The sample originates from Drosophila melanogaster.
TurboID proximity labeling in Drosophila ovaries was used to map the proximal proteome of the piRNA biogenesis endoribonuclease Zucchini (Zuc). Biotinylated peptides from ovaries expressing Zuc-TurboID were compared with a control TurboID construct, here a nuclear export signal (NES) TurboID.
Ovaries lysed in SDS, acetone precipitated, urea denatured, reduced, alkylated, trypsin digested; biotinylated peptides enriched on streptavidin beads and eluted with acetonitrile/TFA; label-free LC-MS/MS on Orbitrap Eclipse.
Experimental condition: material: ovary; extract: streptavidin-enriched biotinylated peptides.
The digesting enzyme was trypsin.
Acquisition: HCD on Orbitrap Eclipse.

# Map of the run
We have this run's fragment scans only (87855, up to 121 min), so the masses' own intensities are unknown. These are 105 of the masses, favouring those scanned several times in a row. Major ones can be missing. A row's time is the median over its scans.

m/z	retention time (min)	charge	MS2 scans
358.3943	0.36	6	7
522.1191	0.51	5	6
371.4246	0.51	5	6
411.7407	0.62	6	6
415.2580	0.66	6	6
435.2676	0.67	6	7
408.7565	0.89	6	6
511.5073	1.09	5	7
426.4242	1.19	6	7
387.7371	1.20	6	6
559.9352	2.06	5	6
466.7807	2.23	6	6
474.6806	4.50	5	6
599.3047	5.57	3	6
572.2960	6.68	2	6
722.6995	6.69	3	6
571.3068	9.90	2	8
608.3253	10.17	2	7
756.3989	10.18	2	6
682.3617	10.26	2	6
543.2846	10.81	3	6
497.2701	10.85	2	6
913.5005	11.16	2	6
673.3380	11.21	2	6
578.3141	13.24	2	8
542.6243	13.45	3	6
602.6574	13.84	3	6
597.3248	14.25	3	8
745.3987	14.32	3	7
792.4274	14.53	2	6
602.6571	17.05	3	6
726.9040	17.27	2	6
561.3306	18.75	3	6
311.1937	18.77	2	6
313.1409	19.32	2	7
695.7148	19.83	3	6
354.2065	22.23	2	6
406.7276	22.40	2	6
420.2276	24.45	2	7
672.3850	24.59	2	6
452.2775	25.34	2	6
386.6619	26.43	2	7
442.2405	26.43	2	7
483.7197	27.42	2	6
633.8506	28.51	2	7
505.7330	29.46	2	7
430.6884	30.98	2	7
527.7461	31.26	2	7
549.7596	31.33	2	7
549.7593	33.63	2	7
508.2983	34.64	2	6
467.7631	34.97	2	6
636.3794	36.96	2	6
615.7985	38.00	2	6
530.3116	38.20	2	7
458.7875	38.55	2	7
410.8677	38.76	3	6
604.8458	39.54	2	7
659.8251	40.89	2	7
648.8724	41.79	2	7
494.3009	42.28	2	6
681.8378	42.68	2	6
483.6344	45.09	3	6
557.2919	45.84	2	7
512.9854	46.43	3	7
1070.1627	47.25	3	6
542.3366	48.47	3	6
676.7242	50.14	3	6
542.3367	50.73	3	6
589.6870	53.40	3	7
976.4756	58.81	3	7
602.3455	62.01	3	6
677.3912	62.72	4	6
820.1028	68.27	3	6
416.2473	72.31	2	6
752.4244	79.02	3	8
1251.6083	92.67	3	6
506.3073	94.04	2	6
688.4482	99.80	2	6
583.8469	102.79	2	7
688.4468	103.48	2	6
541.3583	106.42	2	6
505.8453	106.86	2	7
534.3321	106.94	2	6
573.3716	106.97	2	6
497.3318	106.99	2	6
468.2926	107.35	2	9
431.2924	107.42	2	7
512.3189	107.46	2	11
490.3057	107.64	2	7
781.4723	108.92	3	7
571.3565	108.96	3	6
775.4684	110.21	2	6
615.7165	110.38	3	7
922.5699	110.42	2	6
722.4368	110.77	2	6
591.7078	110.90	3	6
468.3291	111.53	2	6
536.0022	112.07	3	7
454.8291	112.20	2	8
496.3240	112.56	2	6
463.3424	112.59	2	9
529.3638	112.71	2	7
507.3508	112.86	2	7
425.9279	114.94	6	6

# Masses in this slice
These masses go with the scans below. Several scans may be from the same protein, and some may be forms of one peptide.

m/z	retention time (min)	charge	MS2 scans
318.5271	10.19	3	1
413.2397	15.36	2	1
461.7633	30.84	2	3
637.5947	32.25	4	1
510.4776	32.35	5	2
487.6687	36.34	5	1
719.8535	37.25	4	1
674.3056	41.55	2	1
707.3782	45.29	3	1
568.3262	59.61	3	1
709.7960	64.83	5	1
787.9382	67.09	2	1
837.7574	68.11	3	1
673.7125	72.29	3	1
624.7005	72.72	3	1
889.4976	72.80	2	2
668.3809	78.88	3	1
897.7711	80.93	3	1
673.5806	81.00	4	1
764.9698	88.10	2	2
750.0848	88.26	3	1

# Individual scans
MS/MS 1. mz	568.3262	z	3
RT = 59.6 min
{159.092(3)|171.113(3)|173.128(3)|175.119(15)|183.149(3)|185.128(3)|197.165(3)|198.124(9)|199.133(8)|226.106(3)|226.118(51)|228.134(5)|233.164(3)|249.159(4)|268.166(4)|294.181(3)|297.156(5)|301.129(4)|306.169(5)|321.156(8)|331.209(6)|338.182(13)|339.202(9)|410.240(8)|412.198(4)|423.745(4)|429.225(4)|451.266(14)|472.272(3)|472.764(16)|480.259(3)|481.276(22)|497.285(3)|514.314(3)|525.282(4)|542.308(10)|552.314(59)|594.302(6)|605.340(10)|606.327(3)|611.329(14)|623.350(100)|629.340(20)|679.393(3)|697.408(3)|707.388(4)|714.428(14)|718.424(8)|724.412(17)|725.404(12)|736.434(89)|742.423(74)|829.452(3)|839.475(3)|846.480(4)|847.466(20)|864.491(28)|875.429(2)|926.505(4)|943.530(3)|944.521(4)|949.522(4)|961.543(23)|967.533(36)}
Assigned peaks: 175.119 [y1], 338.182 [y2], 451.266 [y3], 552.314 [y4], 623.350 [y5], 736.434 [y6], 864.491 [y7], 961.543 [y8], 481.276 [y8 2+], 429.225 [b3], 542.308 [b4], 629.340 [b5], 742.423 [b6], 839.475 [b7], 967.533 [b8], 321.156 [y2-NH3], 605.340 [y5-H2O], 606.327 [y5-NH3], 718.424 [y6-H2O], 846.480 [y7-H2O], 847.466 [y7-NH3], 423.745 [y7-H2O 2+], 943.530 [y8-H2O], 944.521 [y8-NH3], 472.272 [y8-H2O 2+], 472.764 [y8-NH3 2+], 412.198 [b3-NH3], 525.282 [b4-NH3], 611.329 [b5-H2O], 306.169 [b5-H2O 2+], 724.412 [b6-H2O], 949.522 [b8-H2O], 514.314 [a4], 714.428 [a6], 185.128 [internal LA], 198.124 [internal PQ-CO], 226.118 [internal PQ], 228.134 [internal NL], 301.129 [internal WN], 339.202 [internal LPQ], 410.240 [internal PQLA], 159.092 [Imm-W]
Candidate: KWNLSLPQLATLYR (high, 99%)
From: Pre-mRNA-processing-splicing factor 8 (Prp8, A1Z8U0)

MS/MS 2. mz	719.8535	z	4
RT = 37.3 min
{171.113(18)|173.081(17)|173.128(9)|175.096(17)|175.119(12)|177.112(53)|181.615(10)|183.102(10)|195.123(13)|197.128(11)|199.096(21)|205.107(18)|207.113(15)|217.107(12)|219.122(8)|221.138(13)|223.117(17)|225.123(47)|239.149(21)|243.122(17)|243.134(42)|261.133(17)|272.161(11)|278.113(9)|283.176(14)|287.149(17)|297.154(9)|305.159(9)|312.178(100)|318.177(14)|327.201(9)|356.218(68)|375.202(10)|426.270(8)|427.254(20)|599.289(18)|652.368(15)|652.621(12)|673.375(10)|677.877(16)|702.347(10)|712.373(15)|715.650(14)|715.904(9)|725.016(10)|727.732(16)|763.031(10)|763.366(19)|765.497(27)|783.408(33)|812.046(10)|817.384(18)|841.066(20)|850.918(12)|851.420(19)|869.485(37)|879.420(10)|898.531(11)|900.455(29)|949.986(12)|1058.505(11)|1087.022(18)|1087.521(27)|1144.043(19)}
Assigned peaks: 175.119 [y1], 312.178 [y2], 599.289 [y5], 712.373 [y6], 783.408 [y7], 850.918 [y15 2+], 900.455 [y16 2+], 949.986 [y17 2+], 1058.505 [y19 2+], 1087.022 [y20 2+], 725.016 [y20 3+], 1144.043 [y21 2+], 763.031 [y21 3+], 817.384 [y22 3+], 841.066 [y23 3+], 243.134 [b2], 356.218 [b3], 427.254 [b4], 225.123 [b2-H2O], 171.113 [internal VA], 278.113 [internal YN], 763.366 [y21 3+ M+1], 851.420 [y15 2+ M+1], 1087.521 [y20 2+ M+1]
Candidate: [+42.0106]-SILAYNGGC[+57.0215]VVAMRGKDC[+57.0215]VAIATDHR (high, 99%)
From: Proteasome subunit beta type-3 (Prosbeta3, Q9XYN7)

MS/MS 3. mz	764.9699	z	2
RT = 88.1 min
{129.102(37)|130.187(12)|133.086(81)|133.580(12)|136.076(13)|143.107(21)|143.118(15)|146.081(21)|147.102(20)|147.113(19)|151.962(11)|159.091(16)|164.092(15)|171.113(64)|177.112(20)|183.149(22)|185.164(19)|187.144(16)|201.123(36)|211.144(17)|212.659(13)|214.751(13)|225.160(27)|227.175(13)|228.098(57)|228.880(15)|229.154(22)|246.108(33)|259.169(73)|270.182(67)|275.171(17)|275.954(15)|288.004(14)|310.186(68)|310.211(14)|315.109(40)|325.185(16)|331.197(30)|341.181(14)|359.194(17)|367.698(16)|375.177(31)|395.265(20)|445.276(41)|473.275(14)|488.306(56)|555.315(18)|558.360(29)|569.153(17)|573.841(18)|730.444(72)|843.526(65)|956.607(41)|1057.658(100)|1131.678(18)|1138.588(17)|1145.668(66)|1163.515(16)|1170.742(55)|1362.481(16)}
Assigned peaks: 147.113 [y1], 275.171 [y2], 445.276 [y4], 558.360 [y5], 730.444 [y7], 843.526 [y8], 956.607 [y9], 1057.658 [y10], 1170.742 [y11], 246.108 [b3], 359.194 [b4], 129.102 [y1-H2O], 228.098 [b3-H2O], 341.181 [b4-H2O], 555.315 [b6-H2O], 331.197 [a4]
Candidate: STGLLTLLTALGIQK (high, 99%)
From: Multiple inositol polyphosphate phosphatase 1 (Mipp1, Q9VV72)

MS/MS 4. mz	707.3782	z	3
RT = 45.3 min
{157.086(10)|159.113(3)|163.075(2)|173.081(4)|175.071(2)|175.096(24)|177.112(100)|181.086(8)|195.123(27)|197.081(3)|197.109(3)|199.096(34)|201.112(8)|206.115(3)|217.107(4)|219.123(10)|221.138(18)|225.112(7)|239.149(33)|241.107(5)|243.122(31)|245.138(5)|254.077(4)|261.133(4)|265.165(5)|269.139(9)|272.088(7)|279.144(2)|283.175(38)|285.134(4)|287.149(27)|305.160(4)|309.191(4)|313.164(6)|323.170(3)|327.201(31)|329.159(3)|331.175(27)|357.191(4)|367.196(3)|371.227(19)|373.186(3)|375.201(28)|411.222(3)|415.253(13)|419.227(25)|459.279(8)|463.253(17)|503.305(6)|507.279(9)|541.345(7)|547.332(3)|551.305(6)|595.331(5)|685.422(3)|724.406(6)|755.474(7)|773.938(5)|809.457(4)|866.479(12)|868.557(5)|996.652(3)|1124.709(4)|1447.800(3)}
Assigned peaks: 541.345 [y5], 755.474 [y7], 868.557 [y8], 996.652 [y9], 1124.709 [y11], 1447.800 [y13], 724.406 [y13 2+], 773.938 [y14 2+], 809.457 [y15 2+], 866.479 [y16 2+], 272.088 [b3-H2O], 175.071 [a2]
Candidate: DSSVNAVC[+57.0215]YGAKITLPGVLR (fairly high, 90%)
From: H/ACA ribonucleoprotein complex subunit 4 (Nop60B, O44081)

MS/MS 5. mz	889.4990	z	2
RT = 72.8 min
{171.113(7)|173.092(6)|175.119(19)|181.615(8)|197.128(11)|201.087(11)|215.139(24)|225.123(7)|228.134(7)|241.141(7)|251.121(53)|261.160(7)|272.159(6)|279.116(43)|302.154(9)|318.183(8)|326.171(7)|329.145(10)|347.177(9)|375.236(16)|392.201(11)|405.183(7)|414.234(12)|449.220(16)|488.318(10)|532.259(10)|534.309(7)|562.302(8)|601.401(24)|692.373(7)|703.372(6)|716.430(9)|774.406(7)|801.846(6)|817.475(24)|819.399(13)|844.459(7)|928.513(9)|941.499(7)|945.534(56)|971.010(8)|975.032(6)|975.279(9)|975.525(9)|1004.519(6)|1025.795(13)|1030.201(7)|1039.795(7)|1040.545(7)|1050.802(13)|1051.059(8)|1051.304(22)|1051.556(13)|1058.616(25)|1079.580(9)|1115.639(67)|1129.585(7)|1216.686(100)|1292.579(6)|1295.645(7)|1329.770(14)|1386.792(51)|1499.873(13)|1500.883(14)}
Assigned peaks: 175.119 [y1], 375.236 [y3], 488.318 [y4], 601.401 [y5], 716.430 [y6], 817.475 [y7], 945.534 [y8], 1058.616 [y9], 1115.639 [y10], 1216.686 [y11], 1329.770 [y12], 1386.792 [y13], 1499.873 [y14], 279.116 [b2], 392.201 [b3], 449.220 [b4], 562.302 [b5], 928.513 [y8-NH3], 251.121 [a2], 534.309 [a5], 171.113 [internal LG], 197.128 [internal LT-H2O], 215.139 [internal LT], 261.160 [internal FL], 272.159 [internal GLT], 318.183 [internal FLG], 1500.883 [y14 M+1]
Candidate: MFLGLTGLQTDILTVR (high, 99%)
From: Proteasome subunit beta type-3 (Prosbeta3, Q9XYN7)

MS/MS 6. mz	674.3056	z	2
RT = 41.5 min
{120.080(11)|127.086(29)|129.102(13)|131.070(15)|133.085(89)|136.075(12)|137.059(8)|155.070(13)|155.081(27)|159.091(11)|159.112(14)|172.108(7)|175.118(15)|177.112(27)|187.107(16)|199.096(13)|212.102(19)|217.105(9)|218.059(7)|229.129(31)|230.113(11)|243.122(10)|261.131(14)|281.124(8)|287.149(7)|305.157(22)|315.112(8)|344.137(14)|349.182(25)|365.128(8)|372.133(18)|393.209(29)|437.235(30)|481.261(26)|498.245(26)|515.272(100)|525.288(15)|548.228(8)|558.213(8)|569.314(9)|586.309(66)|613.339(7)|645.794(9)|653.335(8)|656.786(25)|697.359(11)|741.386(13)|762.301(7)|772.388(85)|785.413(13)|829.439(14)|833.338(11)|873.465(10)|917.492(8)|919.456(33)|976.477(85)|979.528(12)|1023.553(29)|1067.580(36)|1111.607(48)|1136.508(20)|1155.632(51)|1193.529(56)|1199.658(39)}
Assigned peaks: 175.118 [y1], 515.272 [y4], 586.309 [y5], 772.388 [y6], 919.456 [y7], 976.477 [y8], 1136.508 [y9], 1193.529 [y10], 645.794 [y11 2+], 155.081 [b2], 212.102 [b3], 372.133 [b4], 762.301 [b7], 833.338 [b8], 498.245 [y4-NH3], 558.213 [b6-H2O], 127.086 [a2], 344.137 [a4], 218.059 [internal GC[+57.0215]], 315.112 [internal PGC[+57.0215]], 365.128 [internal C[+57.0215]GF], 120.080 [Imm-F], 159.091 [Imm-W]
Candidate: GPGC[+57.0215]GFWAPGWR (high, 99%)
From: Pre-mRNA-processing-splicing factor 8 (Prp8, A1Z8U0)

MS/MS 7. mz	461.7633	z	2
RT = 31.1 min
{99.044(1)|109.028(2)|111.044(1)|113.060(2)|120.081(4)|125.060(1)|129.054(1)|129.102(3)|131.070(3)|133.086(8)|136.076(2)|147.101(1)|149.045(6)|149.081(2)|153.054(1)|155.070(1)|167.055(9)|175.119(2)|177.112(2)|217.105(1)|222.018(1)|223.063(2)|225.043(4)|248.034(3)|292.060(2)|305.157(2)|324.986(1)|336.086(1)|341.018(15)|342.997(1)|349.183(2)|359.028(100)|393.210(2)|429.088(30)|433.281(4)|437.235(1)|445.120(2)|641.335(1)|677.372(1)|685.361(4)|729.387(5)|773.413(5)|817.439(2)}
Assigned peaks: none
Candidate: none found

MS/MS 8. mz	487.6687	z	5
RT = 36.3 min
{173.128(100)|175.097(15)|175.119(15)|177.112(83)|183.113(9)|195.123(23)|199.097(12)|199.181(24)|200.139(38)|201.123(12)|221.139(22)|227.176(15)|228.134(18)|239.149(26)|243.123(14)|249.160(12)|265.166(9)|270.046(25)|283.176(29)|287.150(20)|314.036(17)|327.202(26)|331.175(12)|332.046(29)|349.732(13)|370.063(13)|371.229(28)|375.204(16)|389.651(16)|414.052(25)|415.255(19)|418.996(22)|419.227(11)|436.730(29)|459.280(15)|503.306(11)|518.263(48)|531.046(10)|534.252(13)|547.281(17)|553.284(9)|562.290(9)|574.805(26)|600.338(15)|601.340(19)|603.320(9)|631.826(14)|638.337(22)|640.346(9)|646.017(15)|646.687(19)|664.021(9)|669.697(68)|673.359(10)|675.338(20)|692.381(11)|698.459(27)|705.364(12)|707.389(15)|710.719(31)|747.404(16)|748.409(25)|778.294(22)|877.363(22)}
Assigned peaks: 175.119 [y1], 436.730 [y7 2+], 518.263 [y8 2+], 574.805 [y9 2+], 631.826 [y10 2+], 705.364 [y11 2+], 646.017 [y15 3+], 669.697 [y16 3+], 707.389 [y17 3+], 201.123 [b2], 183.113 [b2-H2O], 173.128 [a2], 375.204 [internal FNL]
Candidate: SLNLALRKEFNLYANVRPC[+57.0215]R (high, 99%)
From: Probable isocitrate dehydrogenase [NAD] subunit alpha, mitochondrial (Idh3a, Q9VWH4)

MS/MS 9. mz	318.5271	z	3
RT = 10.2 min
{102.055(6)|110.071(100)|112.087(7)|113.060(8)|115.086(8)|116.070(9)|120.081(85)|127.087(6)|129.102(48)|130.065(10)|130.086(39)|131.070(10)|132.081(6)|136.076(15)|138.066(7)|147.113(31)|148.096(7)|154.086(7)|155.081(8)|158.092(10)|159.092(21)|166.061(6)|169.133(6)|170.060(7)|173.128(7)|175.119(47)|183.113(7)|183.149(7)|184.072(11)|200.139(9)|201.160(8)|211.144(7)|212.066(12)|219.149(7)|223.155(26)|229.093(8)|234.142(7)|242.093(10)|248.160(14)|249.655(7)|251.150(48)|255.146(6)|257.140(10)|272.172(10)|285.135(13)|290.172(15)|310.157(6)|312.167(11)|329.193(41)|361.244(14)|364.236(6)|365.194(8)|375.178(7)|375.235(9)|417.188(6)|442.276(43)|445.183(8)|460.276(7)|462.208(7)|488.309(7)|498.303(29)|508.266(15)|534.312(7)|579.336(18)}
Assigned peaks: 175.119 [y1], 272.172 [y2], 329.193 [y3], 442.276 [y4], 579.336 [y5], 290.172 [y5 2+], 375.235 [b3], 158.092 [y1-NH3], 255.146 [y2-NH3], 312.167 [y3-NH3], 211.144 [b2-NH3], 110.071 [Imm-H], 112.087 [Imm-R-NH3], 120.081 [Imm-F]
Candidate: KVFHIGPR (high, 99%)
From: Proteasome subunit beta type-3 (Prosbeta3, Q9XYN7)

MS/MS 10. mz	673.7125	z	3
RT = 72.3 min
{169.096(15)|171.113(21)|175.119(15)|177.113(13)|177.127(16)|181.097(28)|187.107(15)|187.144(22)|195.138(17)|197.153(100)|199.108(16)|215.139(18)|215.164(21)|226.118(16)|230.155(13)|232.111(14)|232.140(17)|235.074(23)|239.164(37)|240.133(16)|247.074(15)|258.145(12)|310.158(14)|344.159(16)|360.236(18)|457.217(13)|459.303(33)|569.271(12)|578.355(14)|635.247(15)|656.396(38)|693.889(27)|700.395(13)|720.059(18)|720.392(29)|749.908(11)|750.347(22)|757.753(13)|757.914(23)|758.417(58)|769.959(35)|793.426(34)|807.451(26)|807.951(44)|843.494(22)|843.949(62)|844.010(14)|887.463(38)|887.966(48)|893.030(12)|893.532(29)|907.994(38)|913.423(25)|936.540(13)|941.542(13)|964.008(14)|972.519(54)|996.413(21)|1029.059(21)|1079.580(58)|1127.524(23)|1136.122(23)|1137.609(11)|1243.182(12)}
Assigned peaks: 175.119 [y1], 578.355 [y10 2+], 656.396 [y12 2+], 769.959 [y14 2+], 843.494 [y15 2+], 893.030 [y16 2+], 936.540 [y17 2+], 235.074 [b2]
Candidate: M[+15.9949]SVFNLGVVFGPTLLRPR (fairly high, 90%)
From: Rho GTPase-activating protein Graf (Graf, X2JDY8)

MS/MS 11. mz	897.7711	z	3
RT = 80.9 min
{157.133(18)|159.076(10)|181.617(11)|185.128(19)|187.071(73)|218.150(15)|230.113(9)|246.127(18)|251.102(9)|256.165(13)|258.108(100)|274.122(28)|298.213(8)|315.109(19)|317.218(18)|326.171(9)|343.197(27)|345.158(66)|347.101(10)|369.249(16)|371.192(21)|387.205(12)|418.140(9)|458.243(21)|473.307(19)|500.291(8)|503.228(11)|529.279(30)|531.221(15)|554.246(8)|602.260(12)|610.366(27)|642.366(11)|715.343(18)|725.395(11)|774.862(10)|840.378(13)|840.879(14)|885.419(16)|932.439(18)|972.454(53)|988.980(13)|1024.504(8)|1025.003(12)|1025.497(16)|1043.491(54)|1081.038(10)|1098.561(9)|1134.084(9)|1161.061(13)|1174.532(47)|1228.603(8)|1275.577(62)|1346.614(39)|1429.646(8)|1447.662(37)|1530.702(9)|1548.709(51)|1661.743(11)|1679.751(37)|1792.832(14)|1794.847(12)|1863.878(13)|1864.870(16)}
Assigned peaks: 218.150 [y2], 317.218 [y3], 473.307 [y5], 610.366 [y6], 725.395 [y7], 885.419 [y8], 972.454 [y9], 1043.491 [y10], 1174.532 [y11], 1275.577 [y12], 1346.614 [y13], 1447.662 [y14], 1548.709 [y15], 774.862 [y15 2+], 1679.751 [y16], 840.378 [y16 2+], 1792.832 [y17], 1863.878 [y18], 932.439 [y18 2+], 988.980 [y19 2+], 1024.504 [y20 2+], 1081.038 [y21 2+], 1161.061 [y22 2+], 187.071 [b2], 258.108 [b3], 371.192 [b4], 531.221 [b5], 715.343 [b7], 1429.646 [y14-H2O], 1530.702 [y15-H2O], 1661.743 [y16-H2O], 159.076 [a2], 230.113 [a3], 343.197 [a4], 503.228 [a5], 157.133 [internal AI-CO], 185.128 [internal AI], 246.127 [internal IC[+57.0215]-CO], 256.165 [internal AIA], 274.122 [internal IC[+57.0215]], 298.213 [internal LAI], 345.158 [internal AIC[+57.0215]], 369.249 [internal LAIA], 387.205 [internal IC[+57.0215]L], 458.243 [internal AIC[+57.0215]L], 840.879 [y16 2+ M+1], 1025.003 [y20 2+ M+1], 1025.497 [y20 2+ M+2], 1864.870 [y18 M+1]
Candidate: GEAIC[+57.0215]LAIALMTTATMASC[+57.0215]DHGVVAK (high, 99%)
From: H/ACA ribonucleoprotein complex subunit 4 (Nop60B, O44081)

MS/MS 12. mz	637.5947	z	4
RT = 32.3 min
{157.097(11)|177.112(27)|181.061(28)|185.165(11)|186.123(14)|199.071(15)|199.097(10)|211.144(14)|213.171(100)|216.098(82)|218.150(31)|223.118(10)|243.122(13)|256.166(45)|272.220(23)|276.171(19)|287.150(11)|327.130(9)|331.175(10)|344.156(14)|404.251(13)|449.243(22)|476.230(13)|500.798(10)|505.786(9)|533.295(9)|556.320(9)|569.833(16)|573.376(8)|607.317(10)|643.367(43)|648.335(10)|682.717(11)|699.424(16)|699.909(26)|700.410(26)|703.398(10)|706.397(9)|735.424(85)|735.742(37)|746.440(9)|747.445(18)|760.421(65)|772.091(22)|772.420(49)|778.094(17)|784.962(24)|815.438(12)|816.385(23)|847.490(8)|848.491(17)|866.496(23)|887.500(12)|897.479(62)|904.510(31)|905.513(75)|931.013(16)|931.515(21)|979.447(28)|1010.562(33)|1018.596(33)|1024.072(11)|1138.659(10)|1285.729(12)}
Assigned peaks: 218.150 [y2], 404.251 [y4], 533.295 [y5], 703.398 [y7], 760.421 [y8], 897.479 [y9], 449.243 [y9 2+], 1010.562 [y10], 505.786 [y10 2+], 1138.659 [y11], 569.833 [y11 2+], 1285.729 [y12], 643.367 [y12 2+], 699.909 [y13 2+], 735.424 [y14 2+], 784.962 [y15 2+], 866.496 [y16 2+], 931.013 [y17 2+], 682.717 [y19 3+], 706.397 [y20 3+], 778.094 [y22 3+], 216.098 [b2], 344.156 [b3], 816.385 [b8], 979.447 [b9], 199.071 [b2-NH3], 327.130 [b3-NH3], 186.123 [internal GK], 276.171 [internal FK], 700.410 [y13 2+ M+1], 931.515 [y17 2+ M+1]
Candidate: SQQSAGKEYVAIFKLHGAVESVAK (high, 99%)
From: H/ACA ribonucleoprotein complex subunit 4 (Nop60B, O44081)

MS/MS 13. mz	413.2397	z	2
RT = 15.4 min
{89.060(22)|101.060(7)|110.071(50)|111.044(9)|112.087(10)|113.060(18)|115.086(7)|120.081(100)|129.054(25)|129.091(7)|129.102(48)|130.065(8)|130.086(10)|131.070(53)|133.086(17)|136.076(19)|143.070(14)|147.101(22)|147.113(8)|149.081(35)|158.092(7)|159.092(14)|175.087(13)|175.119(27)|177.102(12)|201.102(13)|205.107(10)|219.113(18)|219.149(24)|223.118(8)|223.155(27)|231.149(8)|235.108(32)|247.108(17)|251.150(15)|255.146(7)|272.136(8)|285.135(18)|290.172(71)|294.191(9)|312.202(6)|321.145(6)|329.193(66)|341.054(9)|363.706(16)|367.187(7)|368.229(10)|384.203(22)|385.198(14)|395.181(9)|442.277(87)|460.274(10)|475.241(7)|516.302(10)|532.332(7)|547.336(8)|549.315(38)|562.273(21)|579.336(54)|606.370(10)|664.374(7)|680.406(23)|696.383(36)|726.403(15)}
Relative to scan 9, this peptide measures about 128.09 Da lighter. Shared peaks include scan 9's y1, y3, y4, y5 and y5 2+.
Assigned peaks: 175.119 [y1], 329.193 [y3], 442.277 [y4], 579.336 [y5], 290.172 [y5 2+], 726.403 [y6], 363.706 [y6 2+], 384.203 [b3], 158.092 [y1-NH3], 255.146 [y2-NH3], 219.149 [a2], 223.155 [internal HI-CO], 251.150 [internal HI], 285.135 [internal FH], 110.071 [Imm-H], 112.087 [Imm-R-NH3], 120.081 [Imm-F]
Candidate: VFHIGPR (high, 99%)
From: Proteasome subunit beta type-3 (Prosbeta3, Q9XYN7)

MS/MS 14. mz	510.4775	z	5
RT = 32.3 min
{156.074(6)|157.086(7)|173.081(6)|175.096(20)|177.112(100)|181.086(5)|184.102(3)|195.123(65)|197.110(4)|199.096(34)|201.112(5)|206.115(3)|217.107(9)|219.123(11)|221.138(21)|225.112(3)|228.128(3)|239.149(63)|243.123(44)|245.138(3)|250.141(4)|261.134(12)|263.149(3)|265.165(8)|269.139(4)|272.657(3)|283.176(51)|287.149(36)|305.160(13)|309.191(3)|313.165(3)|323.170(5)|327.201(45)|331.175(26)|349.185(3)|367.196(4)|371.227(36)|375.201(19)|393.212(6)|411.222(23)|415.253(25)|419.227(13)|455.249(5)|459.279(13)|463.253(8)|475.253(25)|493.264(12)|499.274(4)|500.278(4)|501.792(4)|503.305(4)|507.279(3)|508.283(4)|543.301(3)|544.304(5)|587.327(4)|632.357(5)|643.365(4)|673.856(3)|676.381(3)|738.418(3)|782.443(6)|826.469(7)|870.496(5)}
Assigned peaks: none
Candidate: no confident match

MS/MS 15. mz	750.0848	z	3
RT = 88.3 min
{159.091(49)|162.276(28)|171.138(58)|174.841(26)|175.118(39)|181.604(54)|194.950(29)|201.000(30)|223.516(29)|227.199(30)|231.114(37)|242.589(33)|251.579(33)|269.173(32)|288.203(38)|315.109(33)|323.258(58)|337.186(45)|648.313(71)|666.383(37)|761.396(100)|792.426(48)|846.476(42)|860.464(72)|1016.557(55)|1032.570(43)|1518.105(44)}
Assigned peaks: 175.118 [y1], 288.203 [y2], 648.313 [y5], 761.396 [y6], 860.464 [y7], 1016.557 [y9], 1032.570 [b10]
Candidate: VAGTITTLQFLSGVVLMNDIR (fairly high, 90%)
From: Sugar transporter SWEET (Dmel\CG7272, Q9VUN8)

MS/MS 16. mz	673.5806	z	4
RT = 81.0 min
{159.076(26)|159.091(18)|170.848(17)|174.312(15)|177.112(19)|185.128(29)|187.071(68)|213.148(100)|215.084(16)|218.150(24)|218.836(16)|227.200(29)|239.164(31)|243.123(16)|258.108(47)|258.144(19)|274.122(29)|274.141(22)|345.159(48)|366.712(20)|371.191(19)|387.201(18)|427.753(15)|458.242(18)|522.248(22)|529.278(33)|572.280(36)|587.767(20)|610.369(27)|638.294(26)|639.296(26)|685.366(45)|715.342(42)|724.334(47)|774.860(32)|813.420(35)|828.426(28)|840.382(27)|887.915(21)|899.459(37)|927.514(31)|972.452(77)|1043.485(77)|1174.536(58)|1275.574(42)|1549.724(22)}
Same neutral mass as scan 11, at another charge and at about the same time. Recurring here: scan 11's y2, y6, y9, y10, y11, y12, y15 2+ and y16 2+.
Assigned peaks: 218.150 [y2], 610.369 [y6], 972.452 [y9], 1043.485 [y10], 522.248 [y10 2+], 1174.536 [y11], 587.767 [y11 2+], 1275.574 [y12], 638.294 [y12 2+], 724.334 [y14 2+], 774.860 [y15 2+], 840.382 [y16 2+], 187.071 [b2], 258.108 [b3], 371.191 [b4], 715.342 [b7], 828.426 [b8], 899.459 [b9], 887.915 [y17-H2O 2+], 159.076 [a2], 185.128 [internal AI], 274.122 [internal IC[+57.0215]], 274.141 [internal TTA], 345.159 [internal AIC[+57.0215]], 458.242 [internal AIC[+57.0215]L]
Candidate: GEAIC[+57.0215]LAIALMTTATMASC[+57.0215]DHGVVAK (high, 99%)
From: H/ACA ribonucleoprotein complex subunit 4 (Nop60B, O44081)

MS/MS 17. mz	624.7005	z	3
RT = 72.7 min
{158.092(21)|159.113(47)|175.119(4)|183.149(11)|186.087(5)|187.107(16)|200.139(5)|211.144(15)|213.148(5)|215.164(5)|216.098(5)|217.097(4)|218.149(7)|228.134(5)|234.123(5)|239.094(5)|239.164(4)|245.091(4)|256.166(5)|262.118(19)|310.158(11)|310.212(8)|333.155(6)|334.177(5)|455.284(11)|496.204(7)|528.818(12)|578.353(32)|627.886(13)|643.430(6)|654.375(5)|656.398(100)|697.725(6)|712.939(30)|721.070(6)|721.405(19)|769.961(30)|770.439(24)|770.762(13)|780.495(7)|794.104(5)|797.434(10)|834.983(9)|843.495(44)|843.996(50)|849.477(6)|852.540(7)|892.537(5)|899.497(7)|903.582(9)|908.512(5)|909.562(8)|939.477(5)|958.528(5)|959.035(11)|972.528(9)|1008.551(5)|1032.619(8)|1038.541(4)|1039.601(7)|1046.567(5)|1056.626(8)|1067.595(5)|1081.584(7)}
Against scan 10, the neutral mass is about 147.04 Da lighter. The peaks in common include that scan's y1, y10 2+, y12 2+, y14 2+ and y15 2+.
Assigned peaks: 175.119 [y1], 852.540 [y7], 909.562 [y8], 455.284 [y8 2+], 1056.626 [y9], 528.818 [y9 2+], 578.353 [y10 2+], 627.886 [y11 2+], 656.398 [y12 2+], 712.939 [y13 2+], 769.961 [y14 2+], 843.495 [y15 2+], 187.107 [b2], 334.177 [b3], 158.092 [y1-NH3], 892.537 [y8-NH3], 1039.601 [y9-NH3], 834.983 [y15-NH3 2+], 159.113 [a2], 200.139 [internal NL-CO], 228.134 [internal NL], 234.123 [internal FN-CO], 256.166 [internal GVV], 262.118 [internal FN], 843.996 [y15 2+ M+1]
Candidate: SVFNLGVVFGPTLLRPR (high, 99%)
From: Rho GTPase-activating protein Graf (Graf, X2JDY8)

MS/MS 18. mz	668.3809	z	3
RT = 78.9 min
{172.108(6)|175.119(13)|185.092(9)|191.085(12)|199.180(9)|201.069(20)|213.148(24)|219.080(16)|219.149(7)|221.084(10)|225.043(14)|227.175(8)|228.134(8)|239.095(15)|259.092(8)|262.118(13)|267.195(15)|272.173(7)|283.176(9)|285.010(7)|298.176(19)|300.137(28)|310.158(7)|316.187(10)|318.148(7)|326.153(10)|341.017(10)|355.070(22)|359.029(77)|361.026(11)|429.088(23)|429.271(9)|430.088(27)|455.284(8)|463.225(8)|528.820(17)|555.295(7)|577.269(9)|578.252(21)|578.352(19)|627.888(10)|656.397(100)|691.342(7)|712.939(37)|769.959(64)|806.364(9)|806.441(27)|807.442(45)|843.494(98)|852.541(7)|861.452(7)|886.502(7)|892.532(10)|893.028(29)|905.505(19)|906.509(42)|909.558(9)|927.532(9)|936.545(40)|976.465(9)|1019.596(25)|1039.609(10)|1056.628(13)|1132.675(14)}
Relative to scan 10, the neutral mass is about 15.99 Da lighter. Shared peaks include that scan's y1, y10 2+, y12 2+, y14 2+, y15 2+, y16 2+ and y17 2+. Shifted by that mass: scan 10's b2 to 219.080.
Assigned peaks: 175.119 [y1], 272.173 [y2], 852.541 [y7], 909.558 [y8], 455.284 [y8 2+], 1056.628 [y9], 528.820 [y9 2+], 578.352 [y10 2+], 627.888 [y11 2+], 656.397 [y12 2+], 712.939 [y13 2+], 769.959 [y14 2+], 843.494 [y15 2+], 893.028 [y16 2+], 936.545 [y17 2+], 219.080 [b2], 318.148 [b3], 892.532 [y8-NH3], 1039.609 [y9-NH3], 927.532 [y17-H2O 2+], 201.069 [b2-H2O], 300.137 [b3-H2O], 191.085 [a2], 199.180 [internal LL-CO], 227.175 [internal LL], 228.134 [internal NL], 262.118 [internal FN]
Candidate: MSVFNLGVVFGPTLLRPR (high, 99%)
From: Rho GTPase-activating protein Graf (Graf, X2JDY8)
Probably mixed in: TTLLVFEILER (2+, m/z 667.39): 316.187 [b3], 429.271 [b4], 806.441 [y6], 905.505 [y7]

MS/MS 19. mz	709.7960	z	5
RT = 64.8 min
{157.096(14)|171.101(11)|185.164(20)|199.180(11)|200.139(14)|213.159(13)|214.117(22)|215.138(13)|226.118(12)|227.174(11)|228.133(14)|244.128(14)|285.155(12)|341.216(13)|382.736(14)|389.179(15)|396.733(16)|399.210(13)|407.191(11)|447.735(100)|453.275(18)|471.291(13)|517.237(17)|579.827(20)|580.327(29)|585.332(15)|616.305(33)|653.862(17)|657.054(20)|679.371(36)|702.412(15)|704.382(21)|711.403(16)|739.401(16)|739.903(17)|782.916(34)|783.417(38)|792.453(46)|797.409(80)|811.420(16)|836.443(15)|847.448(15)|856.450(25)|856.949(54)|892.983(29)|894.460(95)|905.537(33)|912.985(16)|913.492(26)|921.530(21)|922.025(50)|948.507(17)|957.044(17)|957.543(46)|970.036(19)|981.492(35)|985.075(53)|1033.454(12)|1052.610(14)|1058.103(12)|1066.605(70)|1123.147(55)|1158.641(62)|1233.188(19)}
Assigned peaks: 471.291 [y4], 585.332 [y5], 797.409 [y7], 399.210 [y7 2+], 894.460 [y8], 447.735 [y8 2+], 981.492 [y9], 228.133 [b2], 341.216 [b3], 985.075 [b18 2+], 657.054 [b18 3+], 1066.605 [b19 2+], 711.403 [b19 3+], 1123.147 [b20 2+], 1233.188 [b22 2+], 453.275 [y4-H2O], 1058.103 [b19-NH3 2+], 200.139 [a2], 226.118 [internal GVS-H2O], 244.128 [internal GVS], 407.191 [internal YGVS]
Candidate: NILKKFVTISDLRAQIAGYLYGVSPPDNPQVK (fairly high, 90%)
From: Pre-mRNA-processing-splicing factor 8 (Prp8, A1Z8U0)

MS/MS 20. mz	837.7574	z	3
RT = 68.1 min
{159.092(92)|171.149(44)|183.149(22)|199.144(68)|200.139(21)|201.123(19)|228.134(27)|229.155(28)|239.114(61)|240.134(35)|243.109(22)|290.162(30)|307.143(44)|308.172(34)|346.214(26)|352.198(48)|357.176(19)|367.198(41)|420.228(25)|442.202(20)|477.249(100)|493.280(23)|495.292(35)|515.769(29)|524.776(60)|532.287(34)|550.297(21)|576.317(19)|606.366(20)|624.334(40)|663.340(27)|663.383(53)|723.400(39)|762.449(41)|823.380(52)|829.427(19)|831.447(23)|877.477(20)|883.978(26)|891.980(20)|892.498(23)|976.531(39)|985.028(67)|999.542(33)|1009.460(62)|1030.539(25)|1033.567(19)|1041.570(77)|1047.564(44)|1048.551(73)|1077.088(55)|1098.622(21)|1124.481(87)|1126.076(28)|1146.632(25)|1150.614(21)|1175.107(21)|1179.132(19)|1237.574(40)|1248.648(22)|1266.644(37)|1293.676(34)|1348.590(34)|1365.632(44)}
Assigned peaks: 307.143 [y2], 420.228 [y3], 477.249 [y4], 576.317 [y5], 823.380 [y7], 1009.460 [y8], 1124.481 [y9], 1237.574 [y10], 1365.632 [y11], 199.144 [b2], 346.214 [b3], 493.280 [b4], 606.366 [b5], 976.531 [b8], 1047.564 [b9], 1146.632 [b10], 1348.590 [y11-NH3], 831.447 [b7-NH3], 1030.539 [b9-NH3], 171.149 [a2], 200.139 [internal LN-CO], 228.134 [internal LN], 243.109 [internal NQ], 357.176 [internal QLD], 442.202 [internal NQQA], 159.092 [Imm-W]
Candidate: VVFFLNQQAVQLDWC[+57.0215]SVGLC[+57.0215]K (high, 99%)
From: Multiple inositol polyphosphate phosphatase 1 (Mipp1, Q9VV72)

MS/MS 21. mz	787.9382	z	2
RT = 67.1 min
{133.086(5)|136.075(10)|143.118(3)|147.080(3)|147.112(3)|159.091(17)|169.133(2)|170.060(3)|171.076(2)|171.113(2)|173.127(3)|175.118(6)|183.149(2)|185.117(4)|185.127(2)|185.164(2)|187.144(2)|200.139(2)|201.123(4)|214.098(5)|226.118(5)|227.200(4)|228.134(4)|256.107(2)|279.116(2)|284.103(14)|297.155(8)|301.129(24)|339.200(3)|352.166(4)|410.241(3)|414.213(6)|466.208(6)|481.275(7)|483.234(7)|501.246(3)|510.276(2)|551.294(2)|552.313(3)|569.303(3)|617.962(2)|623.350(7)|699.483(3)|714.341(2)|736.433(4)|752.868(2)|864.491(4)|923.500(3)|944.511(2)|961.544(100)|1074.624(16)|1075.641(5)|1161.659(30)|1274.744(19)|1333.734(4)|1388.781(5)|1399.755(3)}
Compared with scan 1, this peptide measures about 128.09 Da lighter. The peaks in common include scan 1's y1, y4, y5, y6, y7, y8 and y8 2+. Shifted by that mass: that scan's b3 to 301.129 (b2 here), b4 to 414.213 (b3 here), b5 to 501.246 (b4 here).
Assigned peaks: 175.118 [y1], 552.313 [y4], 623.350 [y5], 736.433 [y6], 864.491 [y7], 961.544 [y8], 481.275 [y8 2+], 1074.624 [y9], 1161.659 [y10], 1274.744 [y11], 1388.781 [y12], 301.129 [b2], 414.213 [b3], 501.246 [b4], 944.511 [y8-NH3], 284.103 [b2-NH3], 483.234 [b4-H2O], 173.127 [internal LS-CO], 185.127 [internal LA], 200.139 [internal NL-CO], 201.123 [internal LS], 226.118 [internal PQ], 228.134 [internal NL], 339.200 [internal LPQ], 410.241 [internal PQLA], 136.075 [Imm-Y], 159.091 [Imm-W]
Candidate: WNLSLPQLATLYR (high, 99%)
From: Pre-mRNA-processing-splicing factor 8 (Prp8, A1Z8U0)

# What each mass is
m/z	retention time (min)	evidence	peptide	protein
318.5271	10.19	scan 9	KVFHIGPR	Prosbeta3
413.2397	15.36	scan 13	VFHIGPR	Prosbeta3
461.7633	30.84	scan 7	unlabelled	-
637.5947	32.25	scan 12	SQQSAGKEYVAIFKLHGAVESVAK	Nop60B
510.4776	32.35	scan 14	unlabelled	-
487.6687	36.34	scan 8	SLNLALRKEFNLYANVRPC[+57.0215]R	Idh3a
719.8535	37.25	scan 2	[+42.0106]-SILAYNGGC[+57.0215]VVAMRGKDC[+57.0215]VAIATDHR	Prosbeta3
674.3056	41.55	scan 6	GPGC[+57.0215]GFWAPGWR	Prp8
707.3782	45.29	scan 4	DSSVNAVC[+57.0215]YGAKITLPGVLR	Nop60B
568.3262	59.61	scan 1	KWNLSLPQLATLYR	Prp8
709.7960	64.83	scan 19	NILKKFVTISDLRAQIAGYLYGVSPPDNPQVK	Prp8
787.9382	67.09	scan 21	WNLSLPQLATLYR	Prp8
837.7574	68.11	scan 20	VVFFLNQQAVQLDWC[+57.0215]SVGLC[+57.0215]K	Mipp1
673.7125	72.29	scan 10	M[+15.9949]SVFNLGVVFGPTLLRPR	Graf
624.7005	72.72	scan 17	SVFNLGVVFGPTLLRPR	Graf
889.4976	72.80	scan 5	MFLGLTGLQTDILTVR	Prosbeta3
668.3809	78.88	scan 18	MSVFNLGVVFGPTLLRPR	Graf
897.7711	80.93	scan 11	GEAIC[+57.0215]LAIALMTTATMASC[+57.0215]DHGVVAK	Nop60B
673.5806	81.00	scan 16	GEAIC[+57.0215]LAIALMTTATMASC[+57.0215]DHGVVAK	Nop60B
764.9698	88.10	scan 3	STGLLTLLTALGIQK	Mipp1
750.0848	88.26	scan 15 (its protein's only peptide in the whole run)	VAGTITTLQFLSGVVLMNDIR	Sugar transporter SWEET (Q9VUN8) (rests on one peptide)

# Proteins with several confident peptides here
- Scans 1, 6, 19 and 21: 4 peptides of Pre-mRNA-processing-splicing factor 8 (Prp8, A1Z8U0). These scans cover residues 286-299, 684-695 and 2169-2200 of its 2396 residues.
- Scans 2, 5, 9 and 13: 4 peptides of Proteasome subunit beta type-3 (Prosbeta3, Q9XYN7). These scans cover residues 2-27 and 41-64 of its 205 residues.
- Scans 3 and 20: 2 peptides of Multiple inositol polyphosphate phosphatase 1 (Mipp1, Q9VV72). These scans cover residues 337-351 and 397-417 of its 467 residues.
- Scans 4, 11, 12 and 16: 3 peptides of H/ACA ribonucleoprotein complex subunit 4 (Nop60B, O44081). These scans cover residues 143-166, 301-320 and 338-363 of its 508 residues.
- Scans 10, 17 and 18: 2 peptides of Rho GTPase-activating protein Graf (Graf, X2JDY8). These scans cover residues 544-561 of its 1025 residues.